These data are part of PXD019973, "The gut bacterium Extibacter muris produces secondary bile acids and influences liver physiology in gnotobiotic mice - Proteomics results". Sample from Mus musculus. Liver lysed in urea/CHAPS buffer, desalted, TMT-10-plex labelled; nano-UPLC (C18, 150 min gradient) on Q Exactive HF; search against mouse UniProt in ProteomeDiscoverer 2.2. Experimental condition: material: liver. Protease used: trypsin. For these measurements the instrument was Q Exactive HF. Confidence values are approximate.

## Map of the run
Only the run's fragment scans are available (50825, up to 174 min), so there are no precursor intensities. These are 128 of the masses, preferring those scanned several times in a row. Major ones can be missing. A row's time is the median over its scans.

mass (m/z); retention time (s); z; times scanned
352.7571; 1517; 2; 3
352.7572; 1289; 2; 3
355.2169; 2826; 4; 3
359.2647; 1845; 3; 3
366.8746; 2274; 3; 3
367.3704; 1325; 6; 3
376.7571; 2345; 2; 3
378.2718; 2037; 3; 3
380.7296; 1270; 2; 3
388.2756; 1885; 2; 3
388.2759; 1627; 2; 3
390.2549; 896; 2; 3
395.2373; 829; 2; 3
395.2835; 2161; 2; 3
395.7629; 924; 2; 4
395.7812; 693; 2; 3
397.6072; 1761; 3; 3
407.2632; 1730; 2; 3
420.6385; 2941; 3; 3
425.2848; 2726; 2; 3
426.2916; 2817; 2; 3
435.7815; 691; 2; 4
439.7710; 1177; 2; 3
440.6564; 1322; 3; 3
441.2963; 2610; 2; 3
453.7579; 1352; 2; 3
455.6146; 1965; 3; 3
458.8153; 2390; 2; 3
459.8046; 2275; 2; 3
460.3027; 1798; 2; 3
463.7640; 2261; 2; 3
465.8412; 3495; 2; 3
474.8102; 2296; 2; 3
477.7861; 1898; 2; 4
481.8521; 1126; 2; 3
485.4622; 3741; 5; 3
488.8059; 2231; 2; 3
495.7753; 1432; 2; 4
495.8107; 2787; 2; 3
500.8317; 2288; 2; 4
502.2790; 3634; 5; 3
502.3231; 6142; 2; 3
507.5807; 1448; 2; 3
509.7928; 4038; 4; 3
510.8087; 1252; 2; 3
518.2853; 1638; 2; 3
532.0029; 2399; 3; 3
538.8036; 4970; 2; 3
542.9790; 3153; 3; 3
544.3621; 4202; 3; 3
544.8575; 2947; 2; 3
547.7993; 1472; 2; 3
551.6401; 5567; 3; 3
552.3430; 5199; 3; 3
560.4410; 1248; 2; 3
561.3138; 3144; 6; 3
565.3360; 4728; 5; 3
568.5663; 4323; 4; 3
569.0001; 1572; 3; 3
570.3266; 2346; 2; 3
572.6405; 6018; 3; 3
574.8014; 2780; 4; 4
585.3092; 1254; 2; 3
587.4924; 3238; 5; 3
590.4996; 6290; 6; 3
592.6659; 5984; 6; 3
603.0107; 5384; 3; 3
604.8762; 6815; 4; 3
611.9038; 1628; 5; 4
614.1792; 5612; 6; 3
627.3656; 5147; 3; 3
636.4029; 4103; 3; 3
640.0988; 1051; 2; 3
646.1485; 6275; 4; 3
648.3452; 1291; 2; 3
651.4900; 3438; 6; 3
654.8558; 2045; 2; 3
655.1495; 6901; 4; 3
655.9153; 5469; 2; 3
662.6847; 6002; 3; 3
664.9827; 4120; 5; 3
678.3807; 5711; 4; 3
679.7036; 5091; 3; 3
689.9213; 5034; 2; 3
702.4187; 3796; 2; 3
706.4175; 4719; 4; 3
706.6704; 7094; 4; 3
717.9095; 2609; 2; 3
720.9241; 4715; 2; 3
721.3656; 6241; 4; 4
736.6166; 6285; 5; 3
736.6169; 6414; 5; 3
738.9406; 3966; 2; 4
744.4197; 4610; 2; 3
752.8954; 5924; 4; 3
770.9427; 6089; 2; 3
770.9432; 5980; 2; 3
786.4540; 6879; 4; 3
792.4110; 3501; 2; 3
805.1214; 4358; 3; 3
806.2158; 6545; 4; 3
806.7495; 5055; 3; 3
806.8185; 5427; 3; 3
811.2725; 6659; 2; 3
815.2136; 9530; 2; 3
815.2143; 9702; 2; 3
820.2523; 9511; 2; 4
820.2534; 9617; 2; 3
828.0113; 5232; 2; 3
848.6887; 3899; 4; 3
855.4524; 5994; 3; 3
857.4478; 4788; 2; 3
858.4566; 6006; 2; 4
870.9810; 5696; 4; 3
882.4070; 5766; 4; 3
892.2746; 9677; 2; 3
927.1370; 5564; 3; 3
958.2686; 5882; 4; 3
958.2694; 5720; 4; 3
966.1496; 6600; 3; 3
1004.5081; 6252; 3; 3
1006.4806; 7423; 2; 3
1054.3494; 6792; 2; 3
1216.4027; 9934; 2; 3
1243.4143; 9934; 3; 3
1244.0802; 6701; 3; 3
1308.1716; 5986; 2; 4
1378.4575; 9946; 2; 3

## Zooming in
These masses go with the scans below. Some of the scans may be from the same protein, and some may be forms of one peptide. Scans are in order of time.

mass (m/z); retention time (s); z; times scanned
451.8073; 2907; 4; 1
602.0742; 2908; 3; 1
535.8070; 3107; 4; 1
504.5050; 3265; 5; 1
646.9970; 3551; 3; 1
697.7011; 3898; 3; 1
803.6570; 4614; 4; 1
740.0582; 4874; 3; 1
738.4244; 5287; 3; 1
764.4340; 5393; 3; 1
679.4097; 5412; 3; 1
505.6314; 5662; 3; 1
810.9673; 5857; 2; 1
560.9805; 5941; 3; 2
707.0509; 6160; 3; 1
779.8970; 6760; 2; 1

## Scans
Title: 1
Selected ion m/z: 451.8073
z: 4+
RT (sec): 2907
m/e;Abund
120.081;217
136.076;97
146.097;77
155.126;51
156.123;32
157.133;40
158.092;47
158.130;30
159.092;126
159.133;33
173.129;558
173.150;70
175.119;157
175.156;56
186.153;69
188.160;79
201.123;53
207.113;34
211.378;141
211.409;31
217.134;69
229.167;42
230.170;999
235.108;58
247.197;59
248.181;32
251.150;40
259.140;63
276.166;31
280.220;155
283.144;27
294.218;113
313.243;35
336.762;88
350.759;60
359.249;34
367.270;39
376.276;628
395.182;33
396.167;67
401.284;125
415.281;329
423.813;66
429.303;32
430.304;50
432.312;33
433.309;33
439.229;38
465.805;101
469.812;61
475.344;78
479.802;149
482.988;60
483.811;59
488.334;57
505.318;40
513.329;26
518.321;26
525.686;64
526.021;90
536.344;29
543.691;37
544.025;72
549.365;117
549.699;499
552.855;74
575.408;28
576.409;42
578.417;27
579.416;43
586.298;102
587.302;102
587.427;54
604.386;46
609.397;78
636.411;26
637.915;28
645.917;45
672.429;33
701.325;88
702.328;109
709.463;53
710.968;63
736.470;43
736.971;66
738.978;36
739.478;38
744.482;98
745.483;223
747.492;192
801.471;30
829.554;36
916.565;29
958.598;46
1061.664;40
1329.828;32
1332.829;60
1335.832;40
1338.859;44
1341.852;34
Ion assignments:
230.17  cleaved tag
376.28  y1
415.28  b3^2
479.80  b4^2
294.22  b1^2
609.40  y6^2
552.86  y5^2
423.81  y3^2
350.76  b2^2
488.33  y4^2
587.43  b1
958.60  b4
367.27  y2^2
829.55  b3
359.25  y1-17
536.34  b5^2
Candidate sequences: {"(tmt)-K(tmt)LEEIK(tmt)K(tmt)": "50%", "(tmt)-K(tmt)IEELK(tmt)K(tmt)": "50%"}
Leucine and isoleucine cannot be told apart here.
From: Short transmembrane mitochondrial protein 1 (Stmp1, P0DP99) (or a close relative)

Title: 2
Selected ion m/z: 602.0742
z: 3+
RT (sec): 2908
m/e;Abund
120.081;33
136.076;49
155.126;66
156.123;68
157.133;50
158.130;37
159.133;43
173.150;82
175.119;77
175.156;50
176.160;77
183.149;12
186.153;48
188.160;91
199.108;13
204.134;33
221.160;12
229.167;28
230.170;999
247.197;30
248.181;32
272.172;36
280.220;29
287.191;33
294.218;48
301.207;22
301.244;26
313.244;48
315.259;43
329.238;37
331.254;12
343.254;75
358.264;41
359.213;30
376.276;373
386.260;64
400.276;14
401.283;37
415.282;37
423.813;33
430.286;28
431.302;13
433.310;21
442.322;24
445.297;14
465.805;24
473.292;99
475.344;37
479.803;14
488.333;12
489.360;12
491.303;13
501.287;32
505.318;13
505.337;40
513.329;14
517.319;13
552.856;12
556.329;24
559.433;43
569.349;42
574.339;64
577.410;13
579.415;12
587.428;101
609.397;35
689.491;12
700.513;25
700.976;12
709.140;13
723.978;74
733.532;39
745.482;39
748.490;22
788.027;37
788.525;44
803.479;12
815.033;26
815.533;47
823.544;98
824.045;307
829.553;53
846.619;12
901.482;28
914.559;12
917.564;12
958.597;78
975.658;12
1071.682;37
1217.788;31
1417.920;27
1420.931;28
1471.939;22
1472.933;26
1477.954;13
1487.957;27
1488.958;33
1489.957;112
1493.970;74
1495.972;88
Ion assignments:
230.17  cleaved tag
376.28  y1
587.43  b1
958.60  b4
829.55  b3
294.22  b1^2
559.43  a1
358.26  y1-18
733.53  y2
415.28  b3^2
1071.68  b5
609.40  y6^2
423.81  y3^2
1217.79  y6
700.51  b2
479.80  b4^2
975.66  y4
846.62  y3
488.33  y4^2
552.86  y5^2
Candidate sequences: {"(tmt)-K(tmt)LEEIK(tmt)K(tmt)": "45%", "(tmt)-K(tmt)IEELK(tmt)K(tmt)": "45%", "(tmt)-K(tmt)LEEK(tmt)LK(tmt)": "10%"}
From: Short transmembrane mitochondrial protein 1 (Stmp1, P0DP99) (or a close relative)

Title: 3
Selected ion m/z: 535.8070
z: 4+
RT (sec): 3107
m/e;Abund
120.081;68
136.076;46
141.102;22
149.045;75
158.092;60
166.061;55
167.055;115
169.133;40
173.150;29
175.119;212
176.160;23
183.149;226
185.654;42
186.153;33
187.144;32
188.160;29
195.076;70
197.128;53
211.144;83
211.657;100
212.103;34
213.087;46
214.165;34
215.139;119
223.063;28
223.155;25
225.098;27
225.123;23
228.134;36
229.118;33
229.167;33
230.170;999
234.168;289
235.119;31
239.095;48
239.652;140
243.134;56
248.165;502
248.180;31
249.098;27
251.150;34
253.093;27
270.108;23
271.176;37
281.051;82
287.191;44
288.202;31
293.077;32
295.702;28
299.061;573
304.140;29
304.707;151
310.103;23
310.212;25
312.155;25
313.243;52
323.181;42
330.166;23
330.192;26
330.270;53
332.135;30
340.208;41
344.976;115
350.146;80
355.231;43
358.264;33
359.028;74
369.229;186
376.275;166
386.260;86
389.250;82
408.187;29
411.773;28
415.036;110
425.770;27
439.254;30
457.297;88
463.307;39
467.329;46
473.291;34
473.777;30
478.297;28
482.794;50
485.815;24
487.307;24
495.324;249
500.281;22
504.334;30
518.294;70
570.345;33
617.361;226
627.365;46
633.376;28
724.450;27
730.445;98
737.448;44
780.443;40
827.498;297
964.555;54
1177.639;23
Ion assignments:
230.17  cleaved tag
248.17  b2^2
827.50  y7
495.32  b2
617.36  y5
175.12  y1
369.23  b4^2
304.71  b3^2
239.65  b2-17^2
730.45  y6
389.25  y3
350.15  internal-PDH
518.29  y4
158.09  y1-17
964.56  y8
330.27  a1
482.79  b6^2
467.33  a2
737.45  b4
271.18  y2-17
358.26  b1
288.20  y2
439.25  internal-PIVE
473.78  y8-18^2
295.70  b3-18^2
478.30  b2-17
425.77  b5^2
310.21  internal-PIV
312.16  internal-VET-18
330.17  internal-VET
500.28  y4-18
Candidate sequences: {"(tmt)-KHLEINPDHPIVETLR": "90%", "K(tmt)HLEINPDHPIVETLR": "5%"}
The site of the modification is ambiguous.
From: Heat shock protein HSP 90-beta (Hsp90ab1, P11499)

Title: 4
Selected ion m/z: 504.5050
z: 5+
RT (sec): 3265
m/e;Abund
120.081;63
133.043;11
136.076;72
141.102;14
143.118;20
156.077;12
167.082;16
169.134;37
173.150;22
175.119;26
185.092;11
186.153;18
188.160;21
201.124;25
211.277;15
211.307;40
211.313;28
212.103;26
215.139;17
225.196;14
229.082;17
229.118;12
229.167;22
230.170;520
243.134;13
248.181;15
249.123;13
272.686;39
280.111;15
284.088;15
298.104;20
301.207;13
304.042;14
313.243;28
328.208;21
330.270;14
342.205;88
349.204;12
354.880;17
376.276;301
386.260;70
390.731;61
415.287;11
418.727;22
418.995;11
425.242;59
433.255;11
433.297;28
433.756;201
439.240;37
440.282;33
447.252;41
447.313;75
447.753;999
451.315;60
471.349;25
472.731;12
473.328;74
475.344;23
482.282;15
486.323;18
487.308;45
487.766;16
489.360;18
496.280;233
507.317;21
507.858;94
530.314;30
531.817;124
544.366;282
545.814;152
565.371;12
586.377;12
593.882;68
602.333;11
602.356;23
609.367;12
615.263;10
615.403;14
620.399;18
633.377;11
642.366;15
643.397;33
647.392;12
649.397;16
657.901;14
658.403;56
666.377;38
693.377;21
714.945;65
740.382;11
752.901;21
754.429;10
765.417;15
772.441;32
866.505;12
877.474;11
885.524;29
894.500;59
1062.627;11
Ion assignments:
447.75  b6^2
230.17  cleaved tag
376.28  y1
544.37  y3
496.28  b7^2
545.81  b8^2
507.86  y5^2
342.21  b4^2
447.31  y2
593.88  y7^2
714.95  y9^2
390.73  b5^2
451.32  y4^2
894.50  b6
658.40  y8^2
272.69  y3^2
666.38  b4-17
439.24  b6-17^2
643.40  internal-GDLK(tmt)
440.28  b2-17
212.10  internal-PN
201.12  internal-DL-28
471.35  internal-LK(tmt)
602.36  b9^2
752.90  b12^2
215.14  internal-IE-28
487.77  b7-17^2
649.40  y8-18^2
243.13  internal-IE
301.21  b1
565.37  y6^2
586.38  internal-DLK(tmt)
229.12  internal-DL
866.51  a6
877.47  b6-17
Candidate sequences: {"(tmt)-ARPEPNPVIEGDLK(tmt)PAK(tmt)": "99%"}
From: NADH dehydrogenase [ubiquinone] 1 alpha subcomplex subunit 8 (Ndufa8, Q9DCJ5)

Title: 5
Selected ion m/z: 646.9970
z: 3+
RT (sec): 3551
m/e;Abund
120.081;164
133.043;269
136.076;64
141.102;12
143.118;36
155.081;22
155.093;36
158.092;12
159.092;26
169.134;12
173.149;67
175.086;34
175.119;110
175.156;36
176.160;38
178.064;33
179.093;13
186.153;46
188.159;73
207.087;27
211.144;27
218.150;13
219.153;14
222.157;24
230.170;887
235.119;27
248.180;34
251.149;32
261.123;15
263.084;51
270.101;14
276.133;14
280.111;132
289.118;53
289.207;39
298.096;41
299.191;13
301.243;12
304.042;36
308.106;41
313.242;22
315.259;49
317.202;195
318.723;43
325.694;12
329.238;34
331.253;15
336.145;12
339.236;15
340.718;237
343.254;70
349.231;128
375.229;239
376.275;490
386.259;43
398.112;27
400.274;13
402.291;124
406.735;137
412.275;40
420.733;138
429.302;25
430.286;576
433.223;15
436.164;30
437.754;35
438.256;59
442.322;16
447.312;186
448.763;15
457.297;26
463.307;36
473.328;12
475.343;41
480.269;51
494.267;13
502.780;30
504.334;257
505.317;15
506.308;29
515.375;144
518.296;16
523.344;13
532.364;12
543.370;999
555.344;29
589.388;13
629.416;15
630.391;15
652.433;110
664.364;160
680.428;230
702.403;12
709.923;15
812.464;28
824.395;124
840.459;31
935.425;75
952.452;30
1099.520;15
Ion assignments:
543.37  b3
230.17  cleaved tag
430.29  b2
376.28  y1
133.04  imm(C(cam))
504.33  y3
340.72  b4^2
680.43  b4
317.20  b1
447.31  y2
120.08  imm(F)
664.36  y4
515.38  a3
420.73  b5^2
280.11  internal-C(cam)F-28
402.29  a2
824.40  y5
652.43  a4
935.43  y6-17
298.10  internal-HC(cam)
308.11  internal-C(cam)F
412.28  b2-18
289.21  a1
251.15  internal-LH
840.46  b5
952.45  y6
436.16  internal-C(cam)FQ
812.46  a5
429.30  y2-18
1099.52  y7
276.13  internal-FQ
270.10  internal-HC(cam)-28
494.27  b6^2
Candidate sequences: {"(tmt)-SLLHC(cam)FQC(cam)C(cam)GAK(tmt)": "99%"}
From: Long-chain fatty acid transport protein 2 (Slc27a2, O35488)

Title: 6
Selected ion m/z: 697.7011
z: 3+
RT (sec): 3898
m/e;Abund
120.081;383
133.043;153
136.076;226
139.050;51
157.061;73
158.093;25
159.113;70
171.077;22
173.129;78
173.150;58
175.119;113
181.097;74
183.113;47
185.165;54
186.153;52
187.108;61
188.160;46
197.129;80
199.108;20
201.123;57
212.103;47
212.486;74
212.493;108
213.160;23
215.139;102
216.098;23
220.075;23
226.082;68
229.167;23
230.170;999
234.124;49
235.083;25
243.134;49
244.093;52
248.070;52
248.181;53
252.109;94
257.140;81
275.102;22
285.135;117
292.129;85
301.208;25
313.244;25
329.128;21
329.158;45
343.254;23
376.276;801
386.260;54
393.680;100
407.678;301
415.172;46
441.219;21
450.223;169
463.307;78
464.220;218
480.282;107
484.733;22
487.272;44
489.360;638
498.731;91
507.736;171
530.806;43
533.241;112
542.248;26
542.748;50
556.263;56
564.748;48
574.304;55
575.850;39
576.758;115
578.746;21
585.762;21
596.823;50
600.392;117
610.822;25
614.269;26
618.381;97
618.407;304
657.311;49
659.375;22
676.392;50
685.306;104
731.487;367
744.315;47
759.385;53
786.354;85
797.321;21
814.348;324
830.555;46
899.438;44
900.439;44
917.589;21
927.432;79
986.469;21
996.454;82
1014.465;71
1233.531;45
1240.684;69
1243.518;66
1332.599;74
Ion assignments:
230.17  cleaved tag
376.28  y1
489.36  y2
120.08  imm(F)
731.49  y4
814.35  b6
618.41  y3
407.68  b6^2
464.22  b7^2
507.74  b8^2
133.04  imm(C(cam))
285.14  b2
600.39  y3-18
685.31  b5
215.14  internal-EL-28
498.73  b8-18^2
786.35  a6
996.45  b8-18
257.14  a2
927.43  b7
173.13  internal-LS-28
1014.47  b8
159.11  internal-SV-28
1243.52  b10-18
187.11  internal-SV
201.12  internal-LS
556.26  b4
185.17  internal-VL-28
248.07  internal-SC(cam)
243.13  internal-EL
657.31  a5
183.11  internal-LS-18
830.56  y5
900.44  a7 M+1
899.44  a7
220.08  internal-SC(cam)-28
213.16  internal-VL
986.47  a8
578.75  b9-18^2
917.59  y6
797.32  b6-17
Candidate sequences: {"HFRDEELSC(cam)SVLELK(tmt)": "90%"}
From: Serine (or cysteine) peptidase inhibitor, clade A, member 3K (Serpina3k, A0A0R4J0I1) (or a close relative)

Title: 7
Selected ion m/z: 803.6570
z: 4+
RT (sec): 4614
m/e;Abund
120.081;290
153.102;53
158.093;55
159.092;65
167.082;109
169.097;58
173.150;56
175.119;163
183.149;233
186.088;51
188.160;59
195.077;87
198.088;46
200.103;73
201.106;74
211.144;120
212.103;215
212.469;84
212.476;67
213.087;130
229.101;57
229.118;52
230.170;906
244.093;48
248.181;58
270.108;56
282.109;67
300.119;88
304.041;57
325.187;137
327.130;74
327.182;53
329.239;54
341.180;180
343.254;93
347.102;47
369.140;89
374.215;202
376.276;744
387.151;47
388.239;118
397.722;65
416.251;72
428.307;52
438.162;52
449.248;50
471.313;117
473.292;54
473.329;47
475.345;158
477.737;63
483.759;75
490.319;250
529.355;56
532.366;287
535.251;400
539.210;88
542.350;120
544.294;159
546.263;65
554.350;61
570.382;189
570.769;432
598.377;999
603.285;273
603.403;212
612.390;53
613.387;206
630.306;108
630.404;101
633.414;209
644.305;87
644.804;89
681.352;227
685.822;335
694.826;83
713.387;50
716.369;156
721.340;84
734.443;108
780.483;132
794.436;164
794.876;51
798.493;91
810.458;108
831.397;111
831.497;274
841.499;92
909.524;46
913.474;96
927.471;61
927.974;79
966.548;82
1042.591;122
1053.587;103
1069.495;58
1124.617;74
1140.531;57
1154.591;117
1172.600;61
Ion assignments:
230.17  cleaved tag
376.28  y1
570.77  b8^2
535.25  b7^2
685.82  b10-18^2
120.08  imm(F)
831.50  y5
490.32  y2
681.35  b4
603.40  y3
341.18  b4^2
794.44  b5
544.29  b3
1042.59  y7
734.44  y4
644.80  b9^2 M+1
644.31  b9^2
721.34  b11-18^2
694.83  b10^2
327.13  internal-N(deam)PN
416.25  y5^2
397.72  b5^2
477.74  b6^2
1069.50  b7
1140.53  b8
473.29  y2-17
347.10  internal-C(cam)DA
Candidate sequences: {"(tmt)-EANHLC(cam)DAFTAQAGQPIN(deam)PNPMLNK(tmt) isolated at M+1": "45%", "(tmt)-EANHLC(cam)DAFTAQ(deam)AGQPINPNPMLNK(tmt) isolated at M+1": "25%", "(tmt)-EANHLC(cam)DAFTAQAGQ(deam)PINPNPMLNK(tmt) isolated at M+1": "10%", "none of these": "20%"}
From: Cytochrome P450 2D9 (Cyp2d9, P11714)

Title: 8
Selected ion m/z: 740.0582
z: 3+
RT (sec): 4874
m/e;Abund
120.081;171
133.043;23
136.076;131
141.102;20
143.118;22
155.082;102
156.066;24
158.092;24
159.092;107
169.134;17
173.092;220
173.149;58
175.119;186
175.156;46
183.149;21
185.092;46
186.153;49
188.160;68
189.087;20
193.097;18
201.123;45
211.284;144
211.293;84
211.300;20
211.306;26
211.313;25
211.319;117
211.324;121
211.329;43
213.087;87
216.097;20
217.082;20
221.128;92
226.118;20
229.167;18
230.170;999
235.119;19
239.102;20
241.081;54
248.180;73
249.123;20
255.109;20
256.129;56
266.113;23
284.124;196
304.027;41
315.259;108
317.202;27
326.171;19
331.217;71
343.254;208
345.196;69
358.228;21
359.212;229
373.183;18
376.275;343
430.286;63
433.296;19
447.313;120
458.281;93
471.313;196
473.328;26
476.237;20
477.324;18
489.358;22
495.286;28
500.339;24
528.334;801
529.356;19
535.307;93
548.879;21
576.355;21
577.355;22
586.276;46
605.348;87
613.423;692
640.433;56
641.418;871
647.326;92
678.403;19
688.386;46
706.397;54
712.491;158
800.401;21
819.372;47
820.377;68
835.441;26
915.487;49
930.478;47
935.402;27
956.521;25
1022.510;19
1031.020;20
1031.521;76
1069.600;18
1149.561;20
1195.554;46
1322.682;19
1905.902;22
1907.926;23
Ion assignments:
230.17  cleaved tag
376.28  y1
359.21  b1
120.08  imm(F)
447.31  y2
535.31  y8^2
458.28  b2
605.35  b3
331.22  a1
430.29  a2
706.40  b4
930.48  y15^2
688.39  b4-18
835.44  b5
956.52  y7
577.36  a3
1149.56  b8
678.40  a4
1069.60  y8
Candidate sequences: {"(tmt)-EVFTEQADLSGITEAK(tmt) with a sodium ion in place of a proton (+21.982 Da); the site is not settled": "90%"}
From: Serine (or cysteine) peptidase inhibitor, clade A, member 3K (Serpina3k, A0A0R4J0I1)

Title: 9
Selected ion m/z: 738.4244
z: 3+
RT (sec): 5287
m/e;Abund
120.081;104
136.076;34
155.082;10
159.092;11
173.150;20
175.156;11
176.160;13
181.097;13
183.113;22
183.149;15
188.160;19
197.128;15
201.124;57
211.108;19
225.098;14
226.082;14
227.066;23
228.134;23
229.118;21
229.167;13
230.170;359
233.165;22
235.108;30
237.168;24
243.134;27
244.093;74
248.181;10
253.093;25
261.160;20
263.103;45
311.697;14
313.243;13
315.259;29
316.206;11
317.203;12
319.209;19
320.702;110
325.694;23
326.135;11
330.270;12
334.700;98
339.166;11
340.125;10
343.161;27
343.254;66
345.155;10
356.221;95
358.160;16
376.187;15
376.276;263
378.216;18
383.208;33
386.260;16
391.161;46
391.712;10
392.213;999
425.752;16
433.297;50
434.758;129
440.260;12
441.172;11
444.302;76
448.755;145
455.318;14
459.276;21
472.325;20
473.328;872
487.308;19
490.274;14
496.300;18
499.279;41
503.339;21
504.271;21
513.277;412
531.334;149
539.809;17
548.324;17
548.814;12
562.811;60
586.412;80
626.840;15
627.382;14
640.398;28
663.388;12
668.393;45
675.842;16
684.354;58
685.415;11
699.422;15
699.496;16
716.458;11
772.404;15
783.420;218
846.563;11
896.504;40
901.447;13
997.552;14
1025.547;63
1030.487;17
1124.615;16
Ion assignments:
392.21  b5^2
473.33  y2
513.28  b7^2
230.17  cleaved tag
376.28  y1
783.42  b5
531.33  b3
448.76  b6^2
120.08  imm(F)
334.70  b4^2
586.41  y3
444.30  b2
244.09  internal-QD
343.25  b1
1025.55  b7
562.81  b8^2
684.35  b10^2
201.12  internal-DI-28
391.16  internal-QDF
263.10  internal-DF
668.39  b4
896.50  b6
383.21  b5-18^2
235.11  internal-DF-28
315.26  a1
640.40  a4
243.13  internal-IE
343.16  internal-VQD
253.09  internal-HD
237.17  y2^2
325.69  b4-18^2
228.13  internal-VQ
233.17  internal-FL-28
503.34  a3
504.27  b7-18^2
229.12  internal-DI
261.16  internal-FL
358.16  internal-DIE
1124.62  b8
699.50  y4
675.84  b10-17^2
626.84  b9^2
376.19  internal-DFL
455.32  y2-18
225.10  internal-SH
997.55  a7
441.17  internal-TSHD
846.56  y5
340.13  internal-SHD
Candidate sequences: {"(tmt)-ITSHDIEVQDFLIPK(tmt)": "99%"}
From: Cytochrome P450 2D9 (Cyp2d9, P11714)

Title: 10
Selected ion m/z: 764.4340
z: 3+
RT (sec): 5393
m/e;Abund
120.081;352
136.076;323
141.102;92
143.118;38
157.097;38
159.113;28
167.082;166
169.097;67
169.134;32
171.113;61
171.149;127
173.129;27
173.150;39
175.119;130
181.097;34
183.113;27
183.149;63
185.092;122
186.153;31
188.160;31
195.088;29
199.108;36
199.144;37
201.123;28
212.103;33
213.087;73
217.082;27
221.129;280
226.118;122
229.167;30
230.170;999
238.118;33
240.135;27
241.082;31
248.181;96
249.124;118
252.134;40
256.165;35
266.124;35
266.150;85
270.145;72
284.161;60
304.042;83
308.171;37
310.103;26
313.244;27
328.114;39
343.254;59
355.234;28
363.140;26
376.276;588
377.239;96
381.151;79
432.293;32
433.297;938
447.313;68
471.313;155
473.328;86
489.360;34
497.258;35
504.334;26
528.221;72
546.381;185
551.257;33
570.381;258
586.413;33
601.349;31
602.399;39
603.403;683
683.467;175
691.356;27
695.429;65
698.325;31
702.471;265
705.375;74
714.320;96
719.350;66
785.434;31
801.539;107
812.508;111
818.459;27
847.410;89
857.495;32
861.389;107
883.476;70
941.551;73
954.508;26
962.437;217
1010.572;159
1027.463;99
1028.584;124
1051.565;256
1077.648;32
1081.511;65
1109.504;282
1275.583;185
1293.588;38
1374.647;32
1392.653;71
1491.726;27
Ion assignments:
230.17  cleaved tag
570.38  b3
1051.57  y10
683.47  b4
1010.57  b7-18
471.31  b2
175.12  y1
1028.58  b7
812.51  b5
941.55  b6
883.48  y8
343.25  b1
497.26  y4
954.51  y9
Candidate sequences: {"(tmt)-IQVLEESLVPATTALGHQR": "90%"}
From: Neugrin (Ngrn, Q99KS2)

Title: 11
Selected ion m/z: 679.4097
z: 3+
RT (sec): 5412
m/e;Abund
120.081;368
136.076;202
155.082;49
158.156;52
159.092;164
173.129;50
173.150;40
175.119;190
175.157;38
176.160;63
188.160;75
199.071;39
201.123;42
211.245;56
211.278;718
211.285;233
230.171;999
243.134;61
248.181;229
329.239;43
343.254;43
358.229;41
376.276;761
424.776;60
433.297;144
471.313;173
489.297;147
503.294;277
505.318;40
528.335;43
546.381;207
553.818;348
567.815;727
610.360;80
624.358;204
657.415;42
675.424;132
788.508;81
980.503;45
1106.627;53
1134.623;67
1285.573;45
Ion assignments:
230.17  cleaved tag
376.28  y1
567.82  b6^2
503.29  b5^2
546.38  y3
624.36  b7^2
675.42  y4
788.51  y5
1134.62  b6
1106.63  a6
657.42  y4-18
Candidate sequences: {"(tmt)-GK(tmt)TMEEILEGLK(tmt) isolated at M+1": "99%"}
From: Serine (or cysteine) peptidase inhibitor, clade A, member 3K (Serpina3k, A0A0R4J0I1)

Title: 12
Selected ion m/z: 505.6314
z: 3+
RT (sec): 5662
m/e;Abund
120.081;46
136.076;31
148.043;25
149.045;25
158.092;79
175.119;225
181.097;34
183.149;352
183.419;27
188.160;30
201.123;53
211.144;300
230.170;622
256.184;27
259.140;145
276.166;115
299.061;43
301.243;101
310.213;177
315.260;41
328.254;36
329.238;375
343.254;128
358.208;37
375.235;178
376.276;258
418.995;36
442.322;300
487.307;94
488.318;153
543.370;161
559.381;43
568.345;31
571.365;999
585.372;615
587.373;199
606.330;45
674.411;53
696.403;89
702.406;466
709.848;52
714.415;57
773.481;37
Ion assignments:
571.37  b3
230.17  cleaved tag
585.37  y5
702.41  b4
329.24  b1
183.15  internal-PL-28
211.14  internal-PL
442.32  b2
175.12  y1
375.24  y3
310.21  internal-PLV
543.37  a3
488.32  y4
259.14  y2-17
276.17  y2
301.24  a1
696.40  y6-18
158.09  y1-17
714.42  y6
674.41  a4
201.12  internal-VT
358.21  y3-17
568.35  y5-17
Candidate sequences: {"(tmt)-VLEMVEPLVTR": "99%"}
From: Apolipoprotein C-IV (Apoc4, Q61268)

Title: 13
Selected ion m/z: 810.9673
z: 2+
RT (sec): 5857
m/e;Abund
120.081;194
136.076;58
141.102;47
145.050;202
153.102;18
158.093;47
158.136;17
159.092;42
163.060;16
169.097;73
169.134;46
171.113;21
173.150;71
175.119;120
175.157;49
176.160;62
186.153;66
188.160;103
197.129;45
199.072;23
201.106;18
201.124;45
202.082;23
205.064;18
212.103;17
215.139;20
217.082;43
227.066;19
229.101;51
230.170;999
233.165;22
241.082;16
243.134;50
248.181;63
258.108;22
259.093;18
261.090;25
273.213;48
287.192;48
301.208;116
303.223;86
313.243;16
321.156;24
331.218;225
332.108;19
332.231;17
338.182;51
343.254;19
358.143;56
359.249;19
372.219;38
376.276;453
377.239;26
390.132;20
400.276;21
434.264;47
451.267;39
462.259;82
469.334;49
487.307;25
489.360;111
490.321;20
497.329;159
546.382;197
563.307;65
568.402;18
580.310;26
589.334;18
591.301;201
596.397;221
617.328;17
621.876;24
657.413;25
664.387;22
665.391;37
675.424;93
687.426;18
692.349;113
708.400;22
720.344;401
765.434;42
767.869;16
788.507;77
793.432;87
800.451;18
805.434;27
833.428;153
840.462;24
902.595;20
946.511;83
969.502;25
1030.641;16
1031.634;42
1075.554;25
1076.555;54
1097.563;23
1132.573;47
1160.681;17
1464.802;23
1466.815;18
Ion assignments:
230.17  cleaved tag
376.28  y1
720.34  b4
331.22  b1
591.30  b3
546.38  y3
833.43  b5
692.35  a4
489.36  y2
675.42  y4
303.22  a1
946.51  b6
462.26  b2
788.51  y5
563.31  a3
1132.57  b8
434.26  a2
805.43  a5
1075.55  b7
657.41  y4-18
390.13  internal-MEE
359.25  y1-17
1030.64  y7
Candidate sequences: {"(tmt)-TMEEILEGLK(tmt)": "99%"}
From: Serine (or cysteine) peptidase inhibitor, clade A, member 3K (Serpina3k, A0A0R4J0I1)

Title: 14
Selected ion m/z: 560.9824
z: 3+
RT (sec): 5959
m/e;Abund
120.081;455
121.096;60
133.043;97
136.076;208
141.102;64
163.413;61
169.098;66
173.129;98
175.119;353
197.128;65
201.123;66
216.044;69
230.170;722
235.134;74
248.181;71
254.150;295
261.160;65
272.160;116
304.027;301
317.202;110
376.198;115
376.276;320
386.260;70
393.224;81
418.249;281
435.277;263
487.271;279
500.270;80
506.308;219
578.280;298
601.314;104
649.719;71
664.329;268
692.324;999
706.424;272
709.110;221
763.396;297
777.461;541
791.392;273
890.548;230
Ion assignments:
692.32  b4
230.17  cleaved tag
777.46  y7
120.08  imm(F)
175.12  y1
578.28  b3
763.40  a5
254.15  internal-IAS-18
418.25  b2
791.39  b5
706.42  y6
664.33  a4
890.55  y8
506.31  y4
272.16  internal-IAS
376.20  y3-17
317.20  b1
173.13  internal-SL-28
133.04  imm(C(cam))
393.22  y3
201.12  internal-SL
261.16  internal-IF
Candidate sequences: {"(tmt)-STC(cam)NVIASLIFAR": "99%"}
From: Cytochrome P450 2D9 (Cyp2d9, P11714)

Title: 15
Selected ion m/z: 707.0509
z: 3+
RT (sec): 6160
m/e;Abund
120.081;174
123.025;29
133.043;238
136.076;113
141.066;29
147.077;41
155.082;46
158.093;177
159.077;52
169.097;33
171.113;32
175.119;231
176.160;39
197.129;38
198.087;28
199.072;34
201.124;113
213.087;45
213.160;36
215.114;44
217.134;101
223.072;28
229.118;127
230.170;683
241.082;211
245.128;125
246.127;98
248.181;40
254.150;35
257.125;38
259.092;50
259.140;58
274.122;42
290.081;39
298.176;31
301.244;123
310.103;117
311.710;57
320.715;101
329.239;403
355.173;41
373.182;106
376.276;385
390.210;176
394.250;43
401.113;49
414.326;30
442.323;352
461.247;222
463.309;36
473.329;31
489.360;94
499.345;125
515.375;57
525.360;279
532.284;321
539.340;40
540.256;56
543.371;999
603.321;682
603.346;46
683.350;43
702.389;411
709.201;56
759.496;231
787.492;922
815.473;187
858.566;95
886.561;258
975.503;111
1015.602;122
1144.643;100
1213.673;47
Ion assignments:
543.37  b3
787.49  b5
230.17  cleaved tag
603.32  y7
702.39  y8
329.24  b1
442.32  b2
532.28  y6
525.36  b3-18
886.56  b6
133.04  imm(C(cam))
175.12  y1
759.50  a5
461.25  y5
241.08  internal-EE-18
815.47  y9
158.09  y1-17
390.21  y4
120.08  imm(F)
229.12  internal-VE
245.13  internal-PF
301.24  a1
1015.60  b7
201.12  internal-VE-28
975.50  y10
373.18  y4-17
217.13  internal-PF-28
1144.64  b8
246.13  internal-C(cam)L-28
858.57  a6
259.14  y2-17
515.38  a3
159.08  internal-GT
259.09  internal-EE
274.12  internal-C(cam)L
290.08  internal-EC(cam)
257.13  internal-AAGG
213.16  internal-LV
171.11  internal-VA
414.33  a2
141.07  internal-GT-18
Candidate sequences: {"(tmt)-VLTPFVEEC(cam)LVAAAGGTR": "99%"}
From: Electrogenic aspartate/glutamate antiporter SLC25A13, mitochondrial (Slc25a13, Q9QXX4)

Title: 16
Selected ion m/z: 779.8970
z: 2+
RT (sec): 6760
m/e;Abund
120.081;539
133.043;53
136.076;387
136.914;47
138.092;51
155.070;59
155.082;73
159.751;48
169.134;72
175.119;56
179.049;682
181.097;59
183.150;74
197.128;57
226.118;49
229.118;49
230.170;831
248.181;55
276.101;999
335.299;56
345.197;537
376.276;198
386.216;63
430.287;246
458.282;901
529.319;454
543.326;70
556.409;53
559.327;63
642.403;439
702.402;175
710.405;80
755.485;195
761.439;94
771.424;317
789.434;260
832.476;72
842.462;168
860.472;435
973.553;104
Ion assignments:
276.10  y2
458.28  b2
230.17  cleaved tag
179.05  y1
120.08  imm(F)
345.20  b1
860.47  b6
136.08  imm(Y)
771.42  b5-18
789.43  b5
430.29  a2
702.40  b4
842.46  b6-18
973.55  b7
761.44  a5
832.48  a6
133.04  imm(C(cam))
Candidate sequences: {"(tmt)-DIPFSAIYFPC(cam)": "99%"}
From: Electrogenic aspartate/glutamate antiporter SLC25A13, mitochondrial (Slc25a13, Q9QXX4)

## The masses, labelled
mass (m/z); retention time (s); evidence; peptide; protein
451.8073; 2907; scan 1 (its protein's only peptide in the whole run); (tmt)-K(tmt)LEEIK(tmt)K(tmt) (I or L uncertain); Stmp1 (or a close relative) (rests on one peptide)
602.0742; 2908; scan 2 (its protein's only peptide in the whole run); (tmt)-K(tmt)LEEIK(tmt)K(tmt) (I or L uncertain); Stmp1 (or a close relative) (rests on one peptide)
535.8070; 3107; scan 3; (tmt)-KHLEINPDHPIVETLR (site uncertain); Hsp90ab1
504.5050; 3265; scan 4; (tmt)-ARPEPNPVIEGDLK(tmt)PAK(tmt); Ndufa8
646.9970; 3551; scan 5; (tmt)-SLLHC(cam)FQC(cam)C(cam)GAK(tmt); Slc27a2
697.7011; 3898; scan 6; HFRDEELSC(cam)SVLELK(tmt); Serpina3k (or a close relative)
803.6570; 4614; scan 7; (tmt)-EANHLC(cam)DAFTAQAGQPIN(deam)PNPMLNK(tmt) isolated at M+1 (uncertain); Cyp2d9
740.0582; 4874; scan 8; (tmt)-EVFTEQADLSGITEAK(tmt) with a sodium ion in place of a proton (+21.982 Da) (unlocalised); Serpina3k
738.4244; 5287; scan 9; (tmt)-ITSHDIEVQDFLIPK(tmt); Cyp2d9
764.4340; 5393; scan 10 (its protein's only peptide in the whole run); (tmt)-IQVLEESLVPATTALGHQR; Ngrn (rests on one peptide)
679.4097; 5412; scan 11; (tmt)-GK(tmt)TMEEILEGLK(tmt) isolated at M+1; Serpina3k
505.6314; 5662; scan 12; (tmt)-VLEMVEPLVTR; Apoc4
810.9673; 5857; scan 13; (tmt)-TMEEILEGLK(tmt); Serpina3k
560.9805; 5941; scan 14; (tmt)-STC(cam)NVIASLIFAR; Cyp2d9
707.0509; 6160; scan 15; (tmt)-VLTPFVEEC(cam)LVAAAGGTR; Slc25a13
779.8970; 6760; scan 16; (tmt)-DIPFSAIYFPC(cam); Slc25a13

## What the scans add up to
- Scans 6, 8, 11 and 13: 4 peptides of Serine (or cysteine) peptidase inhibitor, clade A, member 3K (Serpina3k, A0A0R4J0I1). These scans cover residues 92-103, 252-266 and 335-350 of its 418 residues. 1 of the peptides could also come from a close relative.
- Scans 7, 9 and 14: 3 peptides of Cytochrome P450 2D9 (Cyp2d9, P11714). These scans cover residues 159-196 and 380-394 of its 504 residues.
- Scans 15 and 16: 2 peptides of Electrogenic aspartate/glutamate antiporter SLC25A13, mitochondrial (Slc25a13, Q9QXX4). These scans cover residues 194-211 and 494-504 of its 676 residues.